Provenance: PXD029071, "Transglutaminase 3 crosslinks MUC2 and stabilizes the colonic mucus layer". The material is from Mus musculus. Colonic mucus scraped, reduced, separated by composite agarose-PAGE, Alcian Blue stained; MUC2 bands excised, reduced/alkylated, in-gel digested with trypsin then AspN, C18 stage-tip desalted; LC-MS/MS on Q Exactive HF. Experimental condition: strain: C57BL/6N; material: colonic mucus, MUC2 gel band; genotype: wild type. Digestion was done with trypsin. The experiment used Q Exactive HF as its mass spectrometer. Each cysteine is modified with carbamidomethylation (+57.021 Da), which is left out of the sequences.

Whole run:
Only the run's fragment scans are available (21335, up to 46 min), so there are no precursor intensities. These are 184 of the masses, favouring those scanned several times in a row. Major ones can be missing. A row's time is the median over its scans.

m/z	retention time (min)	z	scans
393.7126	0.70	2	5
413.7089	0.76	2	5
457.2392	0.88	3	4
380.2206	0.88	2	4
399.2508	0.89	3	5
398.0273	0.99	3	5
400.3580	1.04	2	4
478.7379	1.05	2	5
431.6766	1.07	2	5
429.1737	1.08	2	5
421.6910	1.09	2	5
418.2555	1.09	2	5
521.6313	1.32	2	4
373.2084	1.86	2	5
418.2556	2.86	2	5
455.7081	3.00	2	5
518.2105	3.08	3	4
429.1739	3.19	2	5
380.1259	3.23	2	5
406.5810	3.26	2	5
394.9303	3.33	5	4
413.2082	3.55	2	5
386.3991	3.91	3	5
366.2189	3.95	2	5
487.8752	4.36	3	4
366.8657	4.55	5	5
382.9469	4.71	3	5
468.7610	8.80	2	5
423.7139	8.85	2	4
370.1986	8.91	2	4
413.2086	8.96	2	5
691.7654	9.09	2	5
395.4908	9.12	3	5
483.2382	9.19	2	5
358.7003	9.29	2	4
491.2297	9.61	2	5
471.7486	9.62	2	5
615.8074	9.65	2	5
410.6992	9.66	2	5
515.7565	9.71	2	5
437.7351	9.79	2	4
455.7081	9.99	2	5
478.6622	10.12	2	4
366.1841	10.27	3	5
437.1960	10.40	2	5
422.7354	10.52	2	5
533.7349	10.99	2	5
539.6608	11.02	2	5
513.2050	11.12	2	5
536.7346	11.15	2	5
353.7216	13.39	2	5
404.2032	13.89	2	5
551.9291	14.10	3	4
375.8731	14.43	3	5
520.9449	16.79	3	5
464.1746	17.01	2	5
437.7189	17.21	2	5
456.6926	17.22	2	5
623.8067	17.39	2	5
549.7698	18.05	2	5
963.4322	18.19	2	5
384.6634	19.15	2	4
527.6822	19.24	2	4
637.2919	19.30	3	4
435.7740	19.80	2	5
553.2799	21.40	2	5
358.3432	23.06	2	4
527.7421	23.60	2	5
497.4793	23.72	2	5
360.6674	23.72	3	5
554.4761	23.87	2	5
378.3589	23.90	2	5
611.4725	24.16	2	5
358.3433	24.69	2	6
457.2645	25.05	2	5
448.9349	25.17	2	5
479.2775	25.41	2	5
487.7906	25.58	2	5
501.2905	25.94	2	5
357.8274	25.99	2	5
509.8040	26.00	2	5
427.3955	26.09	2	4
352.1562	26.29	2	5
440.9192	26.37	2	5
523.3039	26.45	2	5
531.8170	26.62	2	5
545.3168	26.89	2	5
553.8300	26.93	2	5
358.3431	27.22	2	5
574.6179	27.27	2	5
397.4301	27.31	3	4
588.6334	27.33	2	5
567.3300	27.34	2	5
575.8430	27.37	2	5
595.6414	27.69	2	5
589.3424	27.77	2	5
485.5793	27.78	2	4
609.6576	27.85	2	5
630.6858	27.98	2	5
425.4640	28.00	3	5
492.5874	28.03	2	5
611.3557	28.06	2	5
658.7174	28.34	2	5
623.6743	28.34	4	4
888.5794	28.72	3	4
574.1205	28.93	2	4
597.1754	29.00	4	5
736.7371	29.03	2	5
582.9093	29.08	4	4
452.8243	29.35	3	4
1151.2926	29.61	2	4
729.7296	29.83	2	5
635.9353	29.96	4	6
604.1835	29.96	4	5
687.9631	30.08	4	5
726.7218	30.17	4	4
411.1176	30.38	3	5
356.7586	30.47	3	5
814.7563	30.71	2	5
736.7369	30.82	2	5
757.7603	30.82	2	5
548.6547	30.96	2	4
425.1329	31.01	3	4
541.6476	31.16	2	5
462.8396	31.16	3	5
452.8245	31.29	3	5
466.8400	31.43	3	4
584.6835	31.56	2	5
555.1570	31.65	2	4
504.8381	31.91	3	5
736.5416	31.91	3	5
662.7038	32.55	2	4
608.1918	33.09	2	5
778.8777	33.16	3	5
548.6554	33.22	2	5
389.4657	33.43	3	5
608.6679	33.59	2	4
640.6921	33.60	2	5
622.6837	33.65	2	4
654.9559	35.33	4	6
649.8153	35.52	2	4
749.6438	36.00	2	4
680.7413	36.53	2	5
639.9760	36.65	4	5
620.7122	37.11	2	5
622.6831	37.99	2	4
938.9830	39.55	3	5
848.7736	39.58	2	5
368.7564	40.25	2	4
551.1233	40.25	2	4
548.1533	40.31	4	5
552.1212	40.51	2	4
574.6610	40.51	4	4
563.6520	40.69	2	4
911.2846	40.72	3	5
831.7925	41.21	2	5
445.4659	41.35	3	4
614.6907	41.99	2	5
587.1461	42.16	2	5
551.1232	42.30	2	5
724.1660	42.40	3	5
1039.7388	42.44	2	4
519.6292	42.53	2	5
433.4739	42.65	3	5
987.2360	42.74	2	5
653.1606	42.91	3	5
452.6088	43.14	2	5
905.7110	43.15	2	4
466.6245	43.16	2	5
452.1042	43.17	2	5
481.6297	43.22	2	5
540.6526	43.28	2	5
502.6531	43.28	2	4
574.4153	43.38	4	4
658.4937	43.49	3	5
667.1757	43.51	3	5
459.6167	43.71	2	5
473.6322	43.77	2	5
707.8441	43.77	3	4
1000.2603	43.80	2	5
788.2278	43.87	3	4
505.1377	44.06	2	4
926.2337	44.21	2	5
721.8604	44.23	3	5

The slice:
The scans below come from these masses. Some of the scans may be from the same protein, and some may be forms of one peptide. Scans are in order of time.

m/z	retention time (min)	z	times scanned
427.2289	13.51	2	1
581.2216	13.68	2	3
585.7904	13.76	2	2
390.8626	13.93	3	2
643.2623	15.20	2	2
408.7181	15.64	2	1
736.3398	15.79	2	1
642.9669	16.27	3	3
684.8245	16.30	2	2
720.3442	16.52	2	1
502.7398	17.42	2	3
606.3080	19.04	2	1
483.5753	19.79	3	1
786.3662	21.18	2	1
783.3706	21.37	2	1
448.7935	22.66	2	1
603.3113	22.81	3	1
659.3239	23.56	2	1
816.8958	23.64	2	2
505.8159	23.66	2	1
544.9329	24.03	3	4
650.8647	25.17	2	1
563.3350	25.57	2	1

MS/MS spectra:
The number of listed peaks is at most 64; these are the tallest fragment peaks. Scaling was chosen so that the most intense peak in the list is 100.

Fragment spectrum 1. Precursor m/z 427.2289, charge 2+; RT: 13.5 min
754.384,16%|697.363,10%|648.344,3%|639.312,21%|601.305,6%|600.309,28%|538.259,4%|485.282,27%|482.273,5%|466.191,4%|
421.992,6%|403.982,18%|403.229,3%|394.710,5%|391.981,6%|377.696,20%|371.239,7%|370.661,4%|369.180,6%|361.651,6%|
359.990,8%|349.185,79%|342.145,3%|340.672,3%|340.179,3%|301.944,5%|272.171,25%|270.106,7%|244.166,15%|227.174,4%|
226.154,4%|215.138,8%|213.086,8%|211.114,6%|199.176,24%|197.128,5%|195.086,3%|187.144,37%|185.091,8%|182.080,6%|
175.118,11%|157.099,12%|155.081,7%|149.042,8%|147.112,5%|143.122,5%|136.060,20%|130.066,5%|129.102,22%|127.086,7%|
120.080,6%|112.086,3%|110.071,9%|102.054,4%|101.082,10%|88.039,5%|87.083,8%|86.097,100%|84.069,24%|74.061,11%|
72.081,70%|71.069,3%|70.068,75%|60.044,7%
Candidates, best first:
- VGPDNVPR - 99%
Explained peaks: 175.118 = y1+ | 272.171 = y2+ | 371.239 = y3+ | 485.282 = y4+ | 600.309 = y5+ | 697.363 = y6+ | 349.185 = y6++ | 754.384 = y7+ | 377.696 = y7++ | 157.099 = b2+ | 369.180 = b4+ | 340.179 = y6-H2O++ | 340.672 = y6-NH3++ | 466.191 = b5-NH3+ | 129.102 = a2+ | 226.154 = a3+ | 127.086 = internal GP-CO | 155.081 = internal GP | 185.091 = internal PD-CO | 197.128 = internal VP | 213.086 = internal PD | 270.106 = internal GPD | 72.081 = imm V | 88.039 = imm D | 112.086 = imm R-NH3

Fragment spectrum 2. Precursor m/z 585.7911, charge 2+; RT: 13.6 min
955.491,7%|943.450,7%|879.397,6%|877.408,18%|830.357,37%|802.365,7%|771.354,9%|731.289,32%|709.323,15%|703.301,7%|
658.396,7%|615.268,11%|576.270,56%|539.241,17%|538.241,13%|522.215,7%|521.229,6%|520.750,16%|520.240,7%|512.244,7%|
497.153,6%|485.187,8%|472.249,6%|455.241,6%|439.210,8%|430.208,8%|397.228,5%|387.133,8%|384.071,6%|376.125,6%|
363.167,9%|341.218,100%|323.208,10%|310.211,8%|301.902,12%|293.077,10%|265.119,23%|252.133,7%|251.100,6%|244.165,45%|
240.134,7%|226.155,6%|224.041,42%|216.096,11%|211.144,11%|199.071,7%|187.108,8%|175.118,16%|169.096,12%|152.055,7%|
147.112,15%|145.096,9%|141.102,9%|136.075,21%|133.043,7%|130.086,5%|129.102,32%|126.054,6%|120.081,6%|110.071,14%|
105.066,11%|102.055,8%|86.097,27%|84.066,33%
Candidates, best first:
- SQCHAFVPPK - 99%
Explained peaks: 147.112 = y1+ | 244.165 = y2+ | 341.218 = y3+ | 658.396 = y6+ | 955.491 = y8+ | 216.096 = b2+ | 376.125 = b3+ | 731.289 = b6+ | 830.357 = b7+ | 129.102 = y1-H2O+ | 130.086 = y1-NH3+ | 226.155 = y2-H2O+ | 323.208 = y3-H2O+ | 199.071 = b2-NH3+ | 802.365 = a7+ | 455.241 = internal HAFV | 110.071 = imm H | 120.081 = imm F | 133.043 = imm C(cam)

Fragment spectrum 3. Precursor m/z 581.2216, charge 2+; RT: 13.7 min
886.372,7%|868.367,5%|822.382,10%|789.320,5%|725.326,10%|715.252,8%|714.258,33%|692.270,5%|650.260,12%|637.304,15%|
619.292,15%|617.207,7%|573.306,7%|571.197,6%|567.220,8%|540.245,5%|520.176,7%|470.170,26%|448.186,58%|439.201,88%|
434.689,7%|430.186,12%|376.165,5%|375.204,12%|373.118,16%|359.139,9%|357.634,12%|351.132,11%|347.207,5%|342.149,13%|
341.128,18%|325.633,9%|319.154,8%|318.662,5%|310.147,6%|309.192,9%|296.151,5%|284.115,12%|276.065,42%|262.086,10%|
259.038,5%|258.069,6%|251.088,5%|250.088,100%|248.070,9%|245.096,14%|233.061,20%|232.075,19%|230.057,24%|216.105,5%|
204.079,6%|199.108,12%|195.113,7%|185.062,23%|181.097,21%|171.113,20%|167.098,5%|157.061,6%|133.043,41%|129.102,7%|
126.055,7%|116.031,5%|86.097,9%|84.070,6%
Candidates, best first:
- CDPPPM(ox)PTCA - 99%
Explained peaks: 250.088 = y2+ | 351.132 = y3+ | 448.186 = y4+ | 692.270 = y6+ | 789.320 = y7+ | 886.372 = y8+ | 276.065 = b2+ | 373.118 = b3+ | 470.170 = b4+ | 567.220 = b5+ | 714.258 = b6+ | 232.075 = y2-H2O+ | 725.326 = y7-CH4SO+ | 822.382 = y8-CH4SO+ | 868.367 = y8-H2O+ | 650.260 = b6-CH4SO+ | 133.043 = a1+ | 248.070 = a2+ | 341.128 = internal PTC-H2O | 342.149 = internal PPM(ox) | 359.139 = internal PTC | 439.201 = internal PPPM(ox) | 540.245 = internal PPM(ox)PT | 637.304 = internal PPPM(ox)PT

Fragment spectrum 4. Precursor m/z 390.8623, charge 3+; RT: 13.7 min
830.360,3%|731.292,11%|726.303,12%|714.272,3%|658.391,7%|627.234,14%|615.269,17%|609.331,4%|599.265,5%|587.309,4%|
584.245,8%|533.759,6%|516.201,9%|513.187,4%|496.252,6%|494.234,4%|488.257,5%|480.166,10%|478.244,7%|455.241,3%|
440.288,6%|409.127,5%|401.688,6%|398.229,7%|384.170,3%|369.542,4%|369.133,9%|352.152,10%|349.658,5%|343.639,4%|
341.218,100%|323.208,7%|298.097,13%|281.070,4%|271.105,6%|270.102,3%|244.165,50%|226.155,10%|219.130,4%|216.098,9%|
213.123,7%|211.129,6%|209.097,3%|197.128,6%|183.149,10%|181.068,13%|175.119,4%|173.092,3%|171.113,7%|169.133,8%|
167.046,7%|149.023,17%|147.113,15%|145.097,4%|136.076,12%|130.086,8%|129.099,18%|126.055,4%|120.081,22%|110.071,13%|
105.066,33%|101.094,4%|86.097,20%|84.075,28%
The same neutral mass as scan 2, in a different charge state and at about the same time. Shared peaks include scan 2's b2+, b6+, b7+, y1+, y2+, y3+ and y6+.
Candidates, best first:
- SQCHAFVPPK - 99%
Explained peaks: 147.113 = y1+ | 244.165 = y2+ | 341.218 = y3+ | 171.113 = y3++ | 440.288 = y4+ | 658.391 = y6+ | 398.229 = y7++ | 478.244 = y8++ | 216.098 = b2+ | 513.187 = b4+ | 731.292 = b6+ | 830.360 = b7+ | 130.086 = y1-NH3+ | 226.155 = y2-H2O+ | 323.208 = y3-H2O+ | 533.759 = y9-NH3++ | 714.272 = b6-NH3+ | 169.133 = internal VP-CO | 197.128 = internal VP | 270.102 = internal CH-CO | 298.097 = internal CH | 369.133 = internal CHA | 455.241 = internal HAFV | 516.201 = internal CHAF | 110.071 = imm H | 120.081 = imm F

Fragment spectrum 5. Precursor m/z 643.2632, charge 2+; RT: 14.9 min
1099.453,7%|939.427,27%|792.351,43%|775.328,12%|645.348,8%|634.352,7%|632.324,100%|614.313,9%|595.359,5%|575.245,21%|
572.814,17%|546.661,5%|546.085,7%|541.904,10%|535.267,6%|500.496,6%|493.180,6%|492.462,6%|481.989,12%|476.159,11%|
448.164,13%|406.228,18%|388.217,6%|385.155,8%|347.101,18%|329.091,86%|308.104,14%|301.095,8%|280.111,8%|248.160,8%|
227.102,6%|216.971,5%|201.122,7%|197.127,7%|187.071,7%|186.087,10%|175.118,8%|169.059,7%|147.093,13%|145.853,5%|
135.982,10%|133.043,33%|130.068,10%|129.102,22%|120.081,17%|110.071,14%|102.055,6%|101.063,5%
Candidates, best first:
- EGCFCPEGTTK - 99%
Explained peaks: 248.160 = y2+ | 406.228 = y4+ | 535.267 = y5+ | 632.324 = y6+ | 792.351 = y7+ | 939.427 = y8+ | 1099.453 = y9+ | 187.071 = b2+ | 347.101 = b3+ | 129.102 = y1-H2O+ | 388.217 = y4-H2O+ | 614.313 = y6-H2O+ | 775.328 = y7-NH3+ | 169.059 = b2-H2O+ | 329.091 = b3-H2O+ | 476.159 = b4-H2O+ | 102.055 = a1+ | 227.102 = internal PE | 280.111 = internal CF-CO | 308.104 = internal CF | 120.081 = imm F | 133.043 = imm C(cam)

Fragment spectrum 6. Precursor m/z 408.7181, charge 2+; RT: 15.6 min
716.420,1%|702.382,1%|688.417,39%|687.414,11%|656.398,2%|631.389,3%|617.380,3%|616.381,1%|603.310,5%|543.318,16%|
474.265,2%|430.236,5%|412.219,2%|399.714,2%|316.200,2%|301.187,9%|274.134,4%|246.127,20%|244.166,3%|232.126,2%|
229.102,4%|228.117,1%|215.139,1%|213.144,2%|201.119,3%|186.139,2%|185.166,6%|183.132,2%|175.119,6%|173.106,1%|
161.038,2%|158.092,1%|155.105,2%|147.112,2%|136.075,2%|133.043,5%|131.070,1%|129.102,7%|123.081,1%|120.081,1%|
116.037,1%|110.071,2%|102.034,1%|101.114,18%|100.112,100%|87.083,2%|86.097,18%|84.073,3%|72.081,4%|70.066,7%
Candidates, best first:
- CIIEGPK - 95%
Explained peaks: 147.112 = y1+ | 244.166 = y2+ | 301.187 = y3+ | 430.236 = y4+ | 543.318 = y5+ | 656.398 = y6+ | 129.102 = y1-H2O+ | 412.219 = y4-H2O+ | 133.043 = a1+ | 246.127 = a2+ | 399.714 = p-H2O++ | 70.066 = imm P | 86.097 = imm L/I

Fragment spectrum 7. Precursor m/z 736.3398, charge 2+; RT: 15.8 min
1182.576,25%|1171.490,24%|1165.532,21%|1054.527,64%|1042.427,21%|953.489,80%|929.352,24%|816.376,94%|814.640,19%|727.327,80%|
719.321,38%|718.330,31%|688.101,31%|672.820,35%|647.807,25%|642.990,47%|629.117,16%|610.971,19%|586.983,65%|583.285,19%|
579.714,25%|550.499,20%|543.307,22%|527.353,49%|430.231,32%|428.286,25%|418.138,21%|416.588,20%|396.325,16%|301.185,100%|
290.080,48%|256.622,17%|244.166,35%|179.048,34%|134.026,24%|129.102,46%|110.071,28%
Compared with scan 6, this peptide measures about 655.24 Da heavier. Shared peaks include scan 6's y2+, y3+, y4+ and y5+.
Candidates, best first:
- CQ(deam)QTHCIIEGPK - 99%
Explained peaks: 244.166 = y2+ | 301.185 = y3+ | 430.231 = y4+ | 543.307 = y5+ | 953.489 = y8+ | 1054.527 = y9+ | 1182.576 = y10+ | 290.080 = b2+ | 418.138 = b3+ | 929.352 = b7+ | 1042.427 = b8+ | 1171.490 = b9+ | 129.102 = y1-H2O+ | 583.285 = y10-NH3++ | 647.807 = y11-NH3++ | 727.327 = p-H2O++ | 110.071 = imm H

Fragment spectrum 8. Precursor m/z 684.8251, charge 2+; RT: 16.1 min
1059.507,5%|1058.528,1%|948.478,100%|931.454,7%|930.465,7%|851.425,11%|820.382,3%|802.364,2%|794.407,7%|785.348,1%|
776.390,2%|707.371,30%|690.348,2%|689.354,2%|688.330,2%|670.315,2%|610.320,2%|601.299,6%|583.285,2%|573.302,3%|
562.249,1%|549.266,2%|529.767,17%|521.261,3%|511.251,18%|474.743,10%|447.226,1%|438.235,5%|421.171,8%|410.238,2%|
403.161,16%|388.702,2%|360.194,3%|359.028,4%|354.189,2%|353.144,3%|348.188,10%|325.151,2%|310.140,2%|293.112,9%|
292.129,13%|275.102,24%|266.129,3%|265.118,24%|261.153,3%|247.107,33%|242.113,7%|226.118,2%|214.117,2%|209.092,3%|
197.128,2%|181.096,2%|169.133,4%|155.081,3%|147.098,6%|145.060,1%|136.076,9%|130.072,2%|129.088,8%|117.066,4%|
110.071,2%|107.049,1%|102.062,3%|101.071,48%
Candidates, best first:
- EYQPGSPVYSNK - 99%
Explained peaks: 261.153 = y2+ | 348.188 = y3+ | 511.251 = y4+ | 610.320 = y5+ | 707.371 = y6+ | 354.189 = y6++ | 794.407 = y7+ | 851.425 = y8+ | 948.478 = y9+ | 474.743 = y9++ | 293.112 = b2+ | 421.171 = b3+ | 690.348 = y6-NH3+ | 776.390 = y7-H2O+ | 388.702 = y7-H2O++ | 930.465 = y9-H2O+ | 931.454 = y9-NH3+ | 1058.528 = y10-H2O+ | 1059.507 = y10-NH3+ | 529.767 = y10-H2O++ | 275.102 = b2-H2O+ | 403.161 = b3-H2O+ | 265.118 = a2+ | 117.066 = internal GS-CO | 145.060 = internal GS | 155.081 = internal PG | 169.133 = internal PV-CO | 197.128 = internal PV | 226.118 = internal QP | 242.113 = internal PGS | 292.129 = internal YQ | 360.194 = internal PVY | 438.235 = internal PGSPV | 447.226 = internal SPVY | 601.299 = internal PGSPVY | 101.071 = imm Q | 136.076 = imm Y

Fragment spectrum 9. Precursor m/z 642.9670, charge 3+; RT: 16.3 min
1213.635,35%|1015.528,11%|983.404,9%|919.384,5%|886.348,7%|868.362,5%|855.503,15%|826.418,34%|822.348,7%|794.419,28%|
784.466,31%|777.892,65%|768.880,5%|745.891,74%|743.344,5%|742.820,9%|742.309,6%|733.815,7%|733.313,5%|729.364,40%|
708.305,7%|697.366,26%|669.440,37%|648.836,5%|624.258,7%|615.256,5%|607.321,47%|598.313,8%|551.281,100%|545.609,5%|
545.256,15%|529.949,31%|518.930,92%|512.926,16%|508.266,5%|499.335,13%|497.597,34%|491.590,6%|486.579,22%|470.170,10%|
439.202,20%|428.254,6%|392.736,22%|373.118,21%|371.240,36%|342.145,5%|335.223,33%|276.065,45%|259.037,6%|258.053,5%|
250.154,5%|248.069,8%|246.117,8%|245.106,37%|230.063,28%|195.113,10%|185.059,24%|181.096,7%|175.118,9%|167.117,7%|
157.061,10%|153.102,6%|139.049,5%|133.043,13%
Compared with scan 3, the neutral mass is about 765.45 Da heavier. Shared peaks include scan 3's b2+, b3+ and b4+. Moved by the same mass: scan 3's y2+ to 1015.528 (y9+ here), y4+ to 1213.635 (y11+ here).
Candidates, best first:
- CDPPPM(ox)PTCAN(deam)GLKPVR - 98%
Explained peaks: 175.118 = y1+ | 371.240 = y3+ | 499.335 = y4+ | 669.440 = y6+ | 335.223 = y6++ | 784.466 = y7+ | 392.736 = y7++ | 855.503 = y8+ | 428.254 = y8++ | 1015.528 = y9+ | 508.266 = y9++ | 1213.635 = y11+ | 607.321 = y11++ | 729.364 = y13++ | 777.892 = y14++ | 518.930 = y14+++ | 826.418 = y15++ | 551.281 = y15+++ | 276.065 = b2+ | 373.118 = b3+ | 470.170 = b4+ | 598.313 = y11-H2O++ | 697.366 = y13-CH4SO++ | 745.891 = y14-CH4SO++ | 768.880 = y14-H2O++ | 794.419 = y15-CH4SO++ | 258.053 = b2-H2O+ | 133.043 = a1+ | 248.069 = a2+ | 167.117 = internal PP-CO | 195.113 = internal PP | 342.145 = internal PPM(ox) | 439.202 = internal PPPM(ox)

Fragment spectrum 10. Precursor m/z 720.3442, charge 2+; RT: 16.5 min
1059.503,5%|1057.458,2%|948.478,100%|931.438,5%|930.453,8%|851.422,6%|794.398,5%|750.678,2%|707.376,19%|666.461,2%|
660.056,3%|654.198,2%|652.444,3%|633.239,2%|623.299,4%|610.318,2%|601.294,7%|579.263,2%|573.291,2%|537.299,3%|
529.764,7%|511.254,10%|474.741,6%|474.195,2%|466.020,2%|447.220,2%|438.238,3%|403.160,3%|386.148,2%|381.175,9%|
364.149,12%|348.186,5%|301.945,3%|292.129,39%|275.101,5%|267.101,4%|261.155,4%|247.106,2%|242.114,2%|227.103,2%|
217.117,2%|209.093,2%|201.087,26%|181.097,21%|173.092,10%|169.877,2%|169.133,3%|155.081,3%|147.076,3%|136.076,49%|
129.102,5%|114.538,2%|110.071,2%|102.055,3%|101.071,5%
Against scan 8, the neutral mass is about 71.04 Da heavier. The peaks in common include scan 8's y3+, y4+, y5+, y6+, y7+, y8+, y9+ and y9++. Moved by the same mass: that scan's b2+ to 364.149 (b3+ here).
Candidates, best first:
- AEYQPGSPVYSNK - 99%
Explained peaks: 261.155 = y2+ | 348.186 = y3+ | 511.254 = y4+ | 610.318 = y5+ | 707.376 = y6+ | 794.398 = y7+ | 851.422 = y8+ | 948.478 = y9+ | 474.741 = y9++ | 201.087 = b2+ | 364.149 = b3+ | 129.102 = y1-H2O+ | 930.453 = y9-H2O+ | 931.438 = y9-NH3+ | 1059.503 = y10-NH3+ | 529.764 = y10-H2O++ | 474.195 = b4-H2O+ | 173.092 = a2+ | 155.081 = internal PG | 242.114 = internal PGS | 292.129 = internal YQ | 447.220 = internal SPVY | 601.294 = internal PGSPVY | 101.071 = imm Q | 102.055 = imm E | 136.076 = imm Y

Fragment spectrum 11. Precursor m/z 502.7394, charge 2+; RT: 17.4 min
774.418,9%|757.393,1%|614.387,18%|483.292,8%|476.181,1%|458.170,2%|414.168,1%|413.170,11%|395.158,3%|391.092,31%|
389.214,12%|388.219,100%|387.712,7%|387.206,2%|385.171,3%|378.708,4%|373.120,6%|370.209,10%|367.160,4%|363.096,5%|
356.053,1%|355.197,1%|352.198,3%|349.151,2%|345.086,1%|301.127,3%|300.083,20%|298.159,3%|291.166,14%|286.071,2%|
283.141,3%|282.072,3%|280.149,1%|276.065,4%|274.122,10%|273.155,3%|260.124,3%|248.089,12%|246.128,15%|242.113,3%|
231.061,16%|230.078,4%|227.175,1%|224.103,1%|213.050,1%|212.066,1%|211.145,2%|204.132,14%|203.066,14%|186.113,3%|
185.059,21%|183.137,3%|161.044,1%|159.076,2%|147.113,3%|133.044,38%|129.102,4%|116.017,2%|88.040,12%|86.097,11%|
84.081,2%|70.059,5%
Candidates, best first:
- DDCILPSGK - 99%
Explained peaks: 147.113 = y1+ | 204.132 = y2+ | 291.166 = y3+ | 388.219 = y4+ | 614.387 = y6+ | 774.418 = y7+ | 387.712 = y7++ | 231.061 = b2+ | 391.092 = b3+ | 129.102 = y1-H2O+ | 273.155 = y3-H2O+ | 370.209 = y4-H2O+ | 483.292 = y5-H2O+ | 757.393 = y7-NH3+ | 378.708 = y7-H2O++ | 213.050 = b2-H2O+ | 88.040 = a1+ | 203.066 = a2+ | 363.096 = a3+ | 211.145 = internal LP | 224.103 = internal PSG-H2O | 227.175 = internal IL | 242.113 = internal PSG | 246.128 = internal CI-CO | 274.122 = internal CI | 276.065 = internal DC | 355.197 = internal LPSG | 387.206 = internal CIL | 84.081 = imm K-NH3 | 86.097 = imm L/I | 133.044 = imm C(cam)

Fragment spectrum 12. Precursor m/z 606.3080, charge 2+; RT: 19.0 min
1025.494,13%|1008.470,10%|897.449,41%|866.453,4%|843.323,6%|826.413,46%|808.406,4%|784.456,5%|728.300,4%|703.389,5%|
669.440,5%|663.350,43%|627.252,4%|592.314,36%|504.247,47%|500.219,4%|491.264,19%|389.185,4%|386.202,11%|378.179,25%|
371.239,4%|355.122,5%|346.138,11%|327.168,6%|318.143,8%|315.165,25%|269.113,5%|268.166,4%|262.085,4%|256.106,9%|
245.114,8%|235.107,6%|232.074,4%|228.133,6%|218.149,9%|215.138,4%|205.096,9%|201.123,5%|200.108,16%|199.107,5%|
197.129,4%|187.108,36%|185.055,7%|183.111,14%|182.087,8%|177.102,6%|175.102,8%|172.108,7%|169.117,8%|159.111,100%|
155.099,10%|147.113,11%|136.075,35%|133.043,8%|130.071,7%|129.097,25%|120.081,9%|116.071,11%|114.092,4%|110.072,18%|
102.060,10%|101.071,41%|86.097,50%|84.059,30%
Candidates, best first:
- SVQAYATLCAK - 99%
Explained peaks: 147.113 = y1+ | 218.149 = y2+ | 378.179 = y3+ | 491.264 = y4+ | 592.314 = y5+ | 663.350 = y6+ | 826.413 = y7+ | 897.449 = y8+ | 1025.494 = y9+ | 187.108 = b2+ | 315.165 = b3+ | 386.202 = b4+ | 201.123 = y2-NH3+ | 808.406 = y7-H2O+ | 1008.470 = y9-NH3+ | 504.247 = y9-H2O++ | 159.111 = a2+ | 197.129 = internal TL-H2O | 215.138 = internal TL | 228.133 = internal VQ | 232.074 = internal CA | 235.107 = internal AY | 86.097 = imm L/I | 101.071 = imm Q | 133.043 = imm C(cam) | 136.075 = imm Y

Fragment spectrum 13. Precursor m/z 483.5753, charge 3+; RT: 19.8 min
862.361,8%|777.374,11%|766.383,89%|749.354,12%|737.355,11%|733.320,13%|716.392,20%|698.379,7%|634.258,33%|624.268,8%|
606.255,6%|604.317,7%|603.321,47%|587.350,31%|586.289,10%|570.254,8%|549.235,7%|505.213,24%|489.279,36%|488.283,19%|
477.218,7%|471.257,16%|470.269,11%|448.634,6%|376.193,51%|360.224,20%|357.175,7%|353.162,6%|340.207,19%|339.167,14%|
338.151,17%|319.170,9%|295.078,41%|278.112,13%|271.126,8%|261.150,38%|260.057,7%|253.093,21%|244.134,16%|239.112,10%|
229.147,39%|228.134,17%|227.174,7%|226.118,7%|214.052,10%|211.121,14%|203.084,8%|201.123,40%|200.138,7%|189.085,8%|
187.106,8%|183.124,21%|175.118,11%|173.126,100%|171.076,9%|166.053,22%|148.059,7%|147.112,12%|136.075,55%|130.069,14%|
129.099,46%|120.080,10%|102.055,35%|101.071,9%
Candidates, best first:
- M(ox)M(ox)PIEVEVQVNK - 99%
Explained peaks: 147.112 = y1+ | 360.224 = y3+ | 488.283 = y4+ | 587.350 = y5+ | 716.392 = y6+ | 295.078 = b2+ | 505.213 = b4+ | 634.258 = b5+ | 733.320 = b6+ | 862.361 = b7+ | 470.269 = y4-H2O+ | 471.257 = y4-NH3+ | 698.379 = y6-H2O+ | 570.254 = b5-CH4SO+ | 477.218 = a4+ | 101.071 = imm Q | 102.055 = imm E

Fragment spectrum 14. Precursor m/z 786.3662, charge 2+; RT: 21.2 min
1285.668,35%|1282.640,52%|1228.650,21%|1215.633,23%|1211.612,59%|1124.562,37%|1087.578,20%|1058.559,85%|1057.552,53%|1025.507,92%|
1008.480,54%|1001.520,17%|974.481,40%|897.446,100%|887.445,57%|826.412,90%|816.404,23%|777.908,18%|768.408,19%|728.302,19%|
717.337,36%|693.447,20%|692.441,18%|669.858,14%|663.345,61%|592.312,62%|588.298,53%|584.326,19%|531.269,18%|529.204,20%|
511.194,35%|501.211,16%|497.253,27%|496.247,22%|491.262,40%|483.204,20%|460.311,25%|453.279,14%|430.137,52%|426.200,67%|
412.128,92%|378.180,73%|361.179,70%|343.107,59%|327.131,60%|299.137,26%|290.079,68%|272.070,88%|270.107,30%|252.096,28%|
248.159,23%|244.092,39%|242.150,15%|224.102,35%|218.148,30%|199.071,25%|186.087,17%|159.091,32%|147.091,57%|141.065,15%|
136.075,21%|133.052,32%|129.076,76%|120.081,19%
Compared with scan 12, this peptide measures about 360.12 Da heavier. Shared peaks include that scan's y2+, y3+, y4+, y5+, y6+, y7+, y8+ and y9+.
Candidates, best first:
- ECASVQAYATLCAK - 99%
Explained peaks: 218.148 = y2+ | 378.180 = y3+ | 491.262 = y4+ | 592.312 = y5+ | 663.345 = y6+ | 826.412 = y7+ | 897.446 = y8+ | 1025.507 = y9+ | 1124.562 = y10+ | 1211.612 = y11+ | 1282.640 = y12+ | 290.079 = b2+ | 1008.480 = y9-NH3+ | 272.070 = b2-H2O+ | 343.107 = b3-H2O+ | 430.137 = b4-H2O+ | 529.204 = b5-H2O+ | 728.302 = b7-H2O+ | 136.075 = imm Y

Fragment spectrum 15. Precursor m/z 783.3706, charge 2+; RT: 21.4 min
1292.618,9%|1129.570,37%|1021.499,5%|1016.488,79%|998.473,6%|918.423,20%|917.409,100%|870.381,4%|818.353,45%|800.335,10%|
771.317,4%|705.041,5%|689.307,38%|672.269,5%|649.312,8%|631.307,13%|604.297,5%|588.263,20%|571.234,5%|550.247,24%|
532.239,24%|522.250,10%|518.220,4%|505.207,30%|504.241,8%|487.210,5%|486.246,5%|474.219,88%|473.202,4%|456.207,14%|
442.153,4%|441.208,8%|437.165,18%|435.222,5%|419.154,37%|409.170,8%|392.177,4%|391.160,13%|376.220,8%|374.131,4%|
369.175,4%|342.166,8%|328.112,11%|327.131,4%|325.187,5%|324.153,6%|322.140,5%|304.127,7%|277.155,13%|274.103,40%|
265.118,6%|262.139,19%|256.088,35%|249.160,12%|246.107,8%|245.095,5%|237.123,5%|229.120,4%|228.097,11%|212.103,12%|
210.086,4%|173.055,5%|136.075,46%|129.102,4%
Candidates, best first:
- DGTYLVVETNPDDK - 99%
Explained peaks: 262.139 = y2+ | 474.219 = y4+ | 588.263 = y5+ | 689.307 = y6+ | 818.353 = y7+ | 1016.488 = y9+ | 1129.570 = y10+ | 173.055 = b2+ | 274.103 = b3+ | 437.165 = b4+ | 550.247 = b5+ | 649.312 = b6+ | 129.102 = y1-H2O+ | 456.207 = y4-H2O+ | 571.234 = y5-NH3+ | 800.335 = y7-H2O+ | 998.473 = y9-H2O+ | 419.154 = b4-H2O+ | 532.239 = b5-H2O+ | 631.307 = b6-H2O+ | 246.107 = a3+ | 409.170 = a4+ | 212.103 = internal NP | 237.123 = internal TY-CO | 249.160 = internal YL-CO | 265.118 = internal TY | 277.155 = internal YL | 304.127 = internal GTY-H2O | 322.140 = internal GTY | 327.131 = internal NPD | 328.112 = internal PDD | 376.220 = internal YLV | 435.222 = internal GTYL | 442.153 = internal NPDD | 136.075 = imm Y

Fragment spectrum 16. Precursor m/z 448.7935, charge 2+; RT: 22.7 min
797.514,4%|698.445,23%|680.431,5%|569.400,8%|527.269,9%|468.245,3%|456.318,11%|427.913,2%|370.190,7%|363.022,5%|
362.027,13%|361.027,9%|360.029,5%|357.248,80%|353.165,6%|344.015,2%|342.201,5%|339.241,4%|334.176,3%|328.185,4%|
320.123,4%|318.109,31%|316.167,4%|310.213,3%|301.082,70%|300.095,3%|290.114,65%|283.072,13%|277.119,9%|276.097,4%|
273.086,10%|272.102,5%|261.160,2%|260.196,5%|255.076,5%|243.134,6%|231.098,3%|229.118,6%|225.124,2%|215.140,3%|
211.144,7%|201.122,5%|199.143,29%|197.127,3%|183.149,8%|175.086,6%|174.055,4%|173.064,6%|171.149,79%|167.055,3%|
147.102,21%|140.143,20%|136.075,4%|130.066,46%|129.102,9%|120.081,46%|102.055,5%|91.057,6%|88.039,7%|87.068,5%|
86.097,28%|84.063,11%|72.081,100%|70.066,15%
Candidates, best first:
- VVEIVPLK - 99%
Explained peaks: 260.196 = y2+ | 357.248 = y3+ | 456.318 = y4+ | 569.400 = y5+ | 698.445 = y6+ | 797.514 = y7+ | 199.143 = b2+ | 328.185 = b3+ | 129.102 = y1-H2O+ | 339.241 = y3-H2O+ | 680.431 = y6-H2O+ | 171.149 = a2+ | 183.149 = internal PL-CO | 197.127 = internal VP | 201.122 = internal VE-CO | 211.144 = internal PL | 215.140 = internal EI-CO | 225.124 = internal EI-H2O | 229.118 = internal VE | 243.134 = internal EI | 310.213 = internal IVP | 342.201 = internal VEI | 70.066 = imm P | 72.081 = imm V | 86.097 = imm L/I | 102.055 = imm E

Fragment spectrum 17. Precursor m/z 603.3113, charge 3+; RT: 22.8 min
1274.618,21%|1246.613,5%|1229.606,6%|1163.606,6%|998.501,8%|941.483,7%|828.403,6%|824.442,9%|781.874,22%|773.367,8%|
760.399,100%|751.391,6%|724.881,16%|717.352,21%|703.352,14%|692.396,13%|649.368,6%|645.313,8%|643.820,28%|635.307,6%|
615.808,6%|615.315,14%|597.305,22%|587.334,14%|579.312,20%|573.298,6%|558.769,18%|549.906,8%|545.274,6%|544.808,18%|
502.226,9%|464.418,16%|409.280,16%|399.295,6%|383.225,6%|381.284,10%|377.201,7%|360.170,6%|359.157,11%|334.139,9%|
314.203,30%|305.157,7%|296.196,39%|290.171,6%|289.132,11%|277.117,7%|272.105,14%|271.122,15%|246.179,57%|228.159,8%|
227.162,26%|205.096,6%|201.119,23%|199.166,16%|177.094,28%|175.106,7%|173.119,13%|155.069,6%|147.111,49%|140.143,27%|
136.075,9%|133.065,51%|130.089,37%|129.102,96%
Candidates, best first:
- CKAERPTCLLGFEVK - 99%
Explained peaks: 147.111 = y1+ | 246.179 = y2+ | 579.312 = y5+ | 692.396 = y6+ | 1163.606 = y10+ | 724.881 = y12++ | 760.399 = y13++ | 824.442 = y14++ | 289.132 = b2+ | 360.170 = b3+ | 645.313 = b5+ | 502.226 = b8++ | 558.769 = b9++ | 1229.606 = b10+ | 615.315 = b10++ | 643.820 = b11++ | 717.352 = b12++ | 781.874 = b13++ | 129.102 = y1-H2O+ | 573.298 = y10-H2O++ | 751.391 = y13-H2O++ | 271.122 = b2-H2O+ | 272.105 = b2-NH3+ | 635.307 = b11-NH3++ | 773.367 = b13-NH3++ | 597.305 = p-H2O+++ | 205.096 = internal GF | 277.117 = internal FE | 334.139 = internal GFE

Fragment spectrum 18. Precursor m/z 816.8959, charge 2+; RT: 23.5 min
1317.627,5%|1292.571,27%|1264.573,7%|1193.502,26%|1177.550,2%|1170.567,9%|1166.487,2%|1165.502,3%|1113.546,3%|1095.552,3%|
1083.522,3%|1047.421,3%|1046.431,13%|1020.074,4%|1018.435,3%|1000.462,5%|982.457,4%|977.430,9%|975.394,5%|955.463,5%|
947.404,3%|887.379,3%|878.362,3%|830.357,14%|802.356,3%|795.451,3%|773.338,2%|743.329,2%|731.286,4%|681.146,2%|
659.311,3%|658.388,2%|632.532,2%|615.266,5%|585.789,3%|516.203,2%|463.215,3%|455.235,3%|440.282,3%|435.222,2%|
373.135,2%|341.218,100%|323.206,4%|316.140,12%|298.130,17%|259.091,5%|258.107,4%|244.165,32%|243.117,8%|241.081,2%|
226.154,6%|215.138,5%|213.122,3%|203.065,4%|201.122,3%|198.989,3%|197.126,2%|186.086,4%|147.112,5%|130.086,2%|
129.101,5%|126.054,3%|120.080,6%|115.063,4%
Relative to scan 2, the neutral mass is about 462.21 Da heavier. The peaks in common include that scan's y1+, y2+, y3+ and y6+. Shifted by that mass: that scan's b6+ to 1193.502 (b10+ here), b7+ to 1292.571 (b11+ here).
Candidates, best first:
- DSLFSQCHAFVPPK - 99%
Explained peaks: 147.112 = y1+ | 244.165 = y2+ | 341.218 = y3+ | 440.282 = y4+ | 658.388 = y6+ | 795.451 = y7+ | 955.463 = y8+ | 1083.522 = y9+ | 1170.567 = y10+ | 585.789 = y10++ | 1317.627 = y11+ | 659.311 = y11++ | 203.065 = b2+ | 463.215 = b4+ | 975.394 = b8+ | 1046.431 = b9+ | 1193.502 = b10+ | 1292.571 = b11+ | 129.101 = y1-H2O+ | 130.086 = y1-NH3+ | 226.154 = y2-H2O+ | 323.206 = y3-H2O+ | 435.222 = a4+ | 947.404 = a8+ | 1018.435 = a9+ | 1165.502 = a10+ | 1264.573 = a11+ | 197.126 = internal VP | 201.122 = internal SL | 455.235 = internal HAFV | 516.203 = internal CHAF | 120.080 = imm F

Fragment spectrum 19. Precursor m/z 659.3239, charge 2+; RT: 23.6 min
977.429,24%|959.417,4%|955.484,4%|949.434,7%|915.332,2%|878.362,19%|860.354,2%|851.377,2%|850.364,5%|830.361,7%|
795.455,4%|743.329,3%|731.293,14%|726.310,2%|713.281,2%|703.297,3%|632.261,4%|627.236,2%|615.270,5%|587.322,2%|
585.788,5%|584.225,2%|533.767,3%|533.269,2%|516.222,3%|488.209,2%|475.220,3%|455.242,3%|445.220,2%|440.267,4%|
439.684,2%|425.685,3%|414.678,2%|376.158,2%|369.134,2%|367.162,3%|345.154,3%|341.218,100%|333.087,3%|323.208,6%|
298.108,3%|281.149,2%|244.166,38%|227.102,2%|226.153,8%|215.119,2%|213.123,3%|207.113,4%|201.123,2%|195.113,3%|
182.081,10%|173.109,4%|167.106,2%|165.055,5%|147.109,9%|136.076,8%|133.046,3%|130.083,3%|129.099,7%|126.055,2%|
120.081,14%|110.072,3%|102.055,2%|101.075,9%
Compared with scan 2, this peptide measures about 147.07 Da heavier. Shared peaks include that scan's y2+, y3+ and y8+. Moved by the same mass: that scan's b6+ to 878.362 (b7+ here), b7+ to 977.429 (b8+ here).
Candidates, best first:
- FSQCHAFVPPK - 99%
Explained peaks: 244.166 = y2+ | 341.218 = y3+ | 795.455 = y7+ | 955.484 = y8+ | 585.788 = y10++ | 731.293 = b6+ | 878.362 = b7+ | 439.684 = b7++ | 977.429 = b8+ | 226.153 = y2-H2O+ | 323.208 = y3-H2O+ | 345.154 = b3-H2O+ | 713.281 = b6-H2O+ | 860.354 = b7-H2O+ | 959.417 = b8-H2O+ | 207.113 = a2+ | 703.297 = a6+ | 850.364 = a7+ | 949.434 = a8+ | 195.113 = internal PP | 369.134 = internal CHA | 455.242 = internal HAFV | 110.072 = imm H | 120.081 = imm F

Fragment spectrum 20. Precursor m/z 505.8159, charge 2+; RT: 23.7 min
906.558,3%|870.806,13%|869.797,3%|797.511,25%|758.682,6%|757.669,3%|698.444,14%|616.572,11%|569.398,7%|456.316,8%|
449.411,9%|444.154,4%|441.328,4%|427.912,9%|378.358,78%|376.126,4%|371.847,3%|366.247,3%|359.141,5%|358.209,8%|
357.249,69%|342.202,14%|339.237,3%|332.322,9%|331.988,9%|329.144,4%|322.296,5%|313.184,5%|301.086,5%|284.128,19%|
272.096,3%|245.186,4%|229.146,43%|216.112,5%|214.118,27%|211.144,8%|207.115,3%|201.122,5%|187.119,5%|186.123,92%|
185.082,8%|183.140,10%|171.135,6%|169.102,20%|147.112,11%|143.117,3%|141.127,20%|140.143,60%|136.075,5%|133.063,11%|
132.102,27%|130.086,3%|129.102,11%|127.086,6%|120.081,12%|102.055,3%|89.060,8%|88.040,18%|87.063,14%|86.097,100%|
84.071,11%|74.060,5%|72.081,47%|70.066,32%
Against scan 16, this peptide measures about 114.04 Da heavier. Shared peaks include scan 16's y3+, y4+, y5+, y6+ and y7+. Moved by the same mass: scan 16's b2+ to 313.184 (b3+ here).
Candidates, best first:
- NVVEIVPLK - 99%
Explained peaks: 147.112 = y1+ | 357.249 = y3+ | 456.316 = y4+ | 569.398 = y5+ | 698.444 = y6+ | 797.511 = y7+ | 214.118 = b2+ | 313.184 = b3+ | 129.102 = y1-H2O+ | 130.086 = y1-NH3+ | 339.237 = y3-H2O+ | 186.123 = a2+ | 211.144 = internal PL | 342.202 = internal VEI | 70.066 = imm P | 72.081 = imm V | 86.097 = imm L/I | 102.055 = imm E

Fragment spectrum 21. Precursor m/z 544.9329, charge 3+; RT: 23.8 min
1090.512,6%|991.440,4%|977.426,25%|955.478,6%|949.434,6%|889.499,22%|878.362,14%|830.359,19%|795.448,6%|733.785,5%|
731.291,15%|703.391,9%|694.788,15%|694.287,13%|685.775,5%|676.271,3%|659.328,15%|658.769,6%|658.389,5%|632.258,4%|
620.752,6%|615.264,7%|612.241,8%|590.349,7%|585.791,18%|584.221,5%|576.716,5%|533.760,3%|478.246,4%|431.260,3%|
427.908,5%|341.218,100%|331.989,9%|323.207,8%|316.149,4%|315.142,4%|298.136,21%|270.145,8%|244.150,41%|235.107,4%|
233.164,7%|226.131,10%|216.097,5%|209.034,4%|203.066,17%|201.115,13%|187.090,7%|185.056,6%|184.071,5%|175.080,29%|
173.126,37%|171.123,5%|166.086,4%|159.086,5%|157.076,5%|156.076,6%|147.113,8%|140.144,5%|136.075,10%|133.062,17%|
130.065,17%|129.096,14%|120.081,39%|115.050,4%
The same neutral mass as scan 18, at another charge and at about the same time. Shared peaks include scan 18's b2+, y1+, y3+, y6+, y7+, y8+ and y10++.
Candidates, best first:
- DSLFSQCHAFVPPK - 99%
Explained peaks: 147.113 = y1+ | 341.218 = y3+ | 658.389 = y6+ | 795.448 = y7+ | 955.478 = y8+ | 478.246 = y8++ | 585.791 = y10++ | 659.328 = y11++ | 203.066 = b2+ | 316.149 = b3+ | 323.207 = y3-H2O+ | 533.760 = y9-NH3++ | 185.056 = b2-H2O+ | 298.136 = b3-H2O+ | 120.081 = imm F

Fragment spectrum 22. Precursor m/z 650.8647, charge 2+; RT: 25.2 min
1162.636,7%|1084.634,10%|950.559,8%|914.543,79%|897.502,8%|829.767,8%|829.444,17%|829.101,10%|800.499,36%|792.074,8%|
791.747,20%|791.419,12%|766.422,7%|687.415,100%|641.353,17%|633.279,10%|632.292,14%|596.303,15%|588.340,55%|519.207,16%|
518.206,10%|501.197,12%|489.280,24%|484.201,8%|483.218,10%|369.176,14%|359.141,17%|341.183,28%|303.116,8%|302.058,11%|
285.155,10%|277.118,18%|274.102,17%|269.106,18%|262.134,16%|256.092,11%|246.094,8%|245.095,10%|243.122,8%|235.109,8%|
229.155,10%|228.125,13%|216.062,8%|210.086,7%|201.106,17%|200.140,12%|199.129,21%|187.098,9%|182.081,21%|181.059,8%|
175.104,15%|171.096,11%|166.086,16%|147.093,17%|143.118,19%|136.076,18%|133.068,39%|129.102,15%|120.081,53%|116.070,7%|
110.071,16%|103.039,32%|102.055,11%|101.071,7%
Candidates, best first:
- ESGINIVVNISR - 99%
Explained peaks: 489.280 = y4+ | 588.340 = y5+ | 687.415 = y6+ | 800.499 = y7+ | 914.543 = y8+ | 1084.634 = y10+ | 274.102 = b3+ | 897.502 = y8-NH3+ | 256.092 = b3-H2O+ | 369.176 = b4-H2O+ | 483.218 = b5-H2O+ | 484.201 = b5-NH3+ | 596.303 = b6-H2O+ | 102.055 = a1+ | 285.155 = internal GIN

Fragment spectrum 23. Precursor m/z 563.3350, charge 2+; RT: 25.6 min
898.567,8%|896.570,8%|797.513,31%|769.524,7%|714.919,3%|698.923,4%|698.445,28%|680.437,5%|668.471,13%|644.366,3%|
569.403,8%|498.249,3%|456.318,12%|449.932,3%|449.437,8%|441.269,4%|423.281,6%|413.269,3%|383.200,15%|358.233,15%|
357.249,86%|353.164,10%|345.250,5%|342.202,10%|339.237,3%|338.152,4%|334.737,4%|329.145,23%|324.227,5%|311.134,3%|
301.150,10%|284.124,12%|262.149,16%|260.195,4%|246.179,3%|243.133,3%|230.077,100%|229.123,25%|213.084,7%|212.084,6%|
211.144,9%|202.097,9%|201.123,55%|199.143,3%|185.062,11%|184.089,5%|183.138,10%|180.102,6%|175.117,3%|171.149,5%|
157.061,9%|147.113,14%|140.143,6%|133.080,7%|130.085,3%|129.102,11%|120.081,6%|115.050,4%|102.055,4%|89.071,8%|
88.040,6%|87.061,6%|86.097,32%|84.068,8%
Compared with scan 20, the neutral mass is about 115.04 Da heavier. The peaks in common include that scan's y1+, y3+, y4+, y5+, y6+ and y7+.
Candidates, best first:
- DNVVEIVPLK - 90%
Explained peaks: 147.113 = y1+ | 260.195 = y2+ | 357.249 = y3+ | 456.318 = y4+ | 569.403 = y5+ | 698.445 = y6+ | 797.513 = y7+ | 230.077 = b2+ | 329.145 = b3+ | 129.102 = y1-H2O+ | 130.085 = y1-NH3+ | 339.237 = y3-H2O+ | 680.437 = y6-H2O+ | 311.134 = b3-H2O+ | 88.040 = a1+ | 301.150 = a3+ | 171.149 = internal VV-CO | 199.143 = internal VV | 211.144 = internal PL | 243.133 = internal EI | 342.202 = internal VEI | 441.269 = internal VVEI | 86.097 = imm L/I | 102.055 = imm E

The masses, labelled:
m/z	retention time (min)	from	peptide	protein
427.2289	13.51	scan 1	VGPDNVPR	Muc2
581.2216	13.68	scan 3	CDPPPM(ox)PTCA	Muc2
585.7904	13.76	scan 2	SQCHAFVPPK	Muc2
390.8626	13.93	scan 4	SQCHAFVPPK	Muc2
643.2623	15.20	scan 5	EGCFCPEGTTK	Muc2
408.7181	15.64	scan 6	CIIEGPK	Muc2
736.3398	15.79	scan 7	CQ(deam)QTHCIIEGPK	Muc2
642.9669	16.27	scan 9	CDPPPM(ox)PTCAN(deam)GLKPVR	Muc2
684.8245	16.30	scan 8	EYQPGSPVYSNK	Muc2
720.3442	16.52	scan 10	AEYQPGSPVYSNK	Muc2
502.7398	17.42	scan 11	DDCILPSGK	Muc2
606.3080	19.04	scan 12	SVQAYATLCAK	Muc2
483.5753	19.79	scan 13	M(ox)M(ox)PIEVEVQVNK	Muc2
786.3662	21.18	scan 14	ECASVQAYATLCAK	Muc2
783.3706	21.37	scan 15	DGTYLVVETNPDDK	Muc2
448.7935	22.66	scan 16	VVEIVPLK	Muc2
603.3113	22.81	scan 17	CKAERPTCLLGFEVK	Muc2
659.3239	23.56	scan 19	FSQCHAFVPPK	Muc2
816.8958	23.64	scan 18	DSLFSQCHAFVPPK	Muc2
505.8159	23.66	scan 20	NVVEIVPLK	Muc2
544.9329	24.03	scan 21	DSLFSQCHAFVPPK	Muc2
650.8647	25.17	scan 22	ESGINIVVNISR	Muc2
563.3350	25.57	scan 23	DNVVEIVPLK	Muc2

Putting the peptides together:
- Scans 1, 2, 3, 4, 5, 6, 7, 8, 9, 10, 11, 12, 13, 14, 15, 16, 17, 18, 19, 20, 21, 22 and 23: 21 peptides of Mucin-2 (Muc2, Q80Z19). These scans cover residues 3839-3865, 3956-3967, 3983-3994, 4032-4040, 4095-4108, 4127-4140, 4189-4199, 4214-4221, 4261-4274, 4288-4302, 4327-4339 and 4386-4397 of its 4576 residues.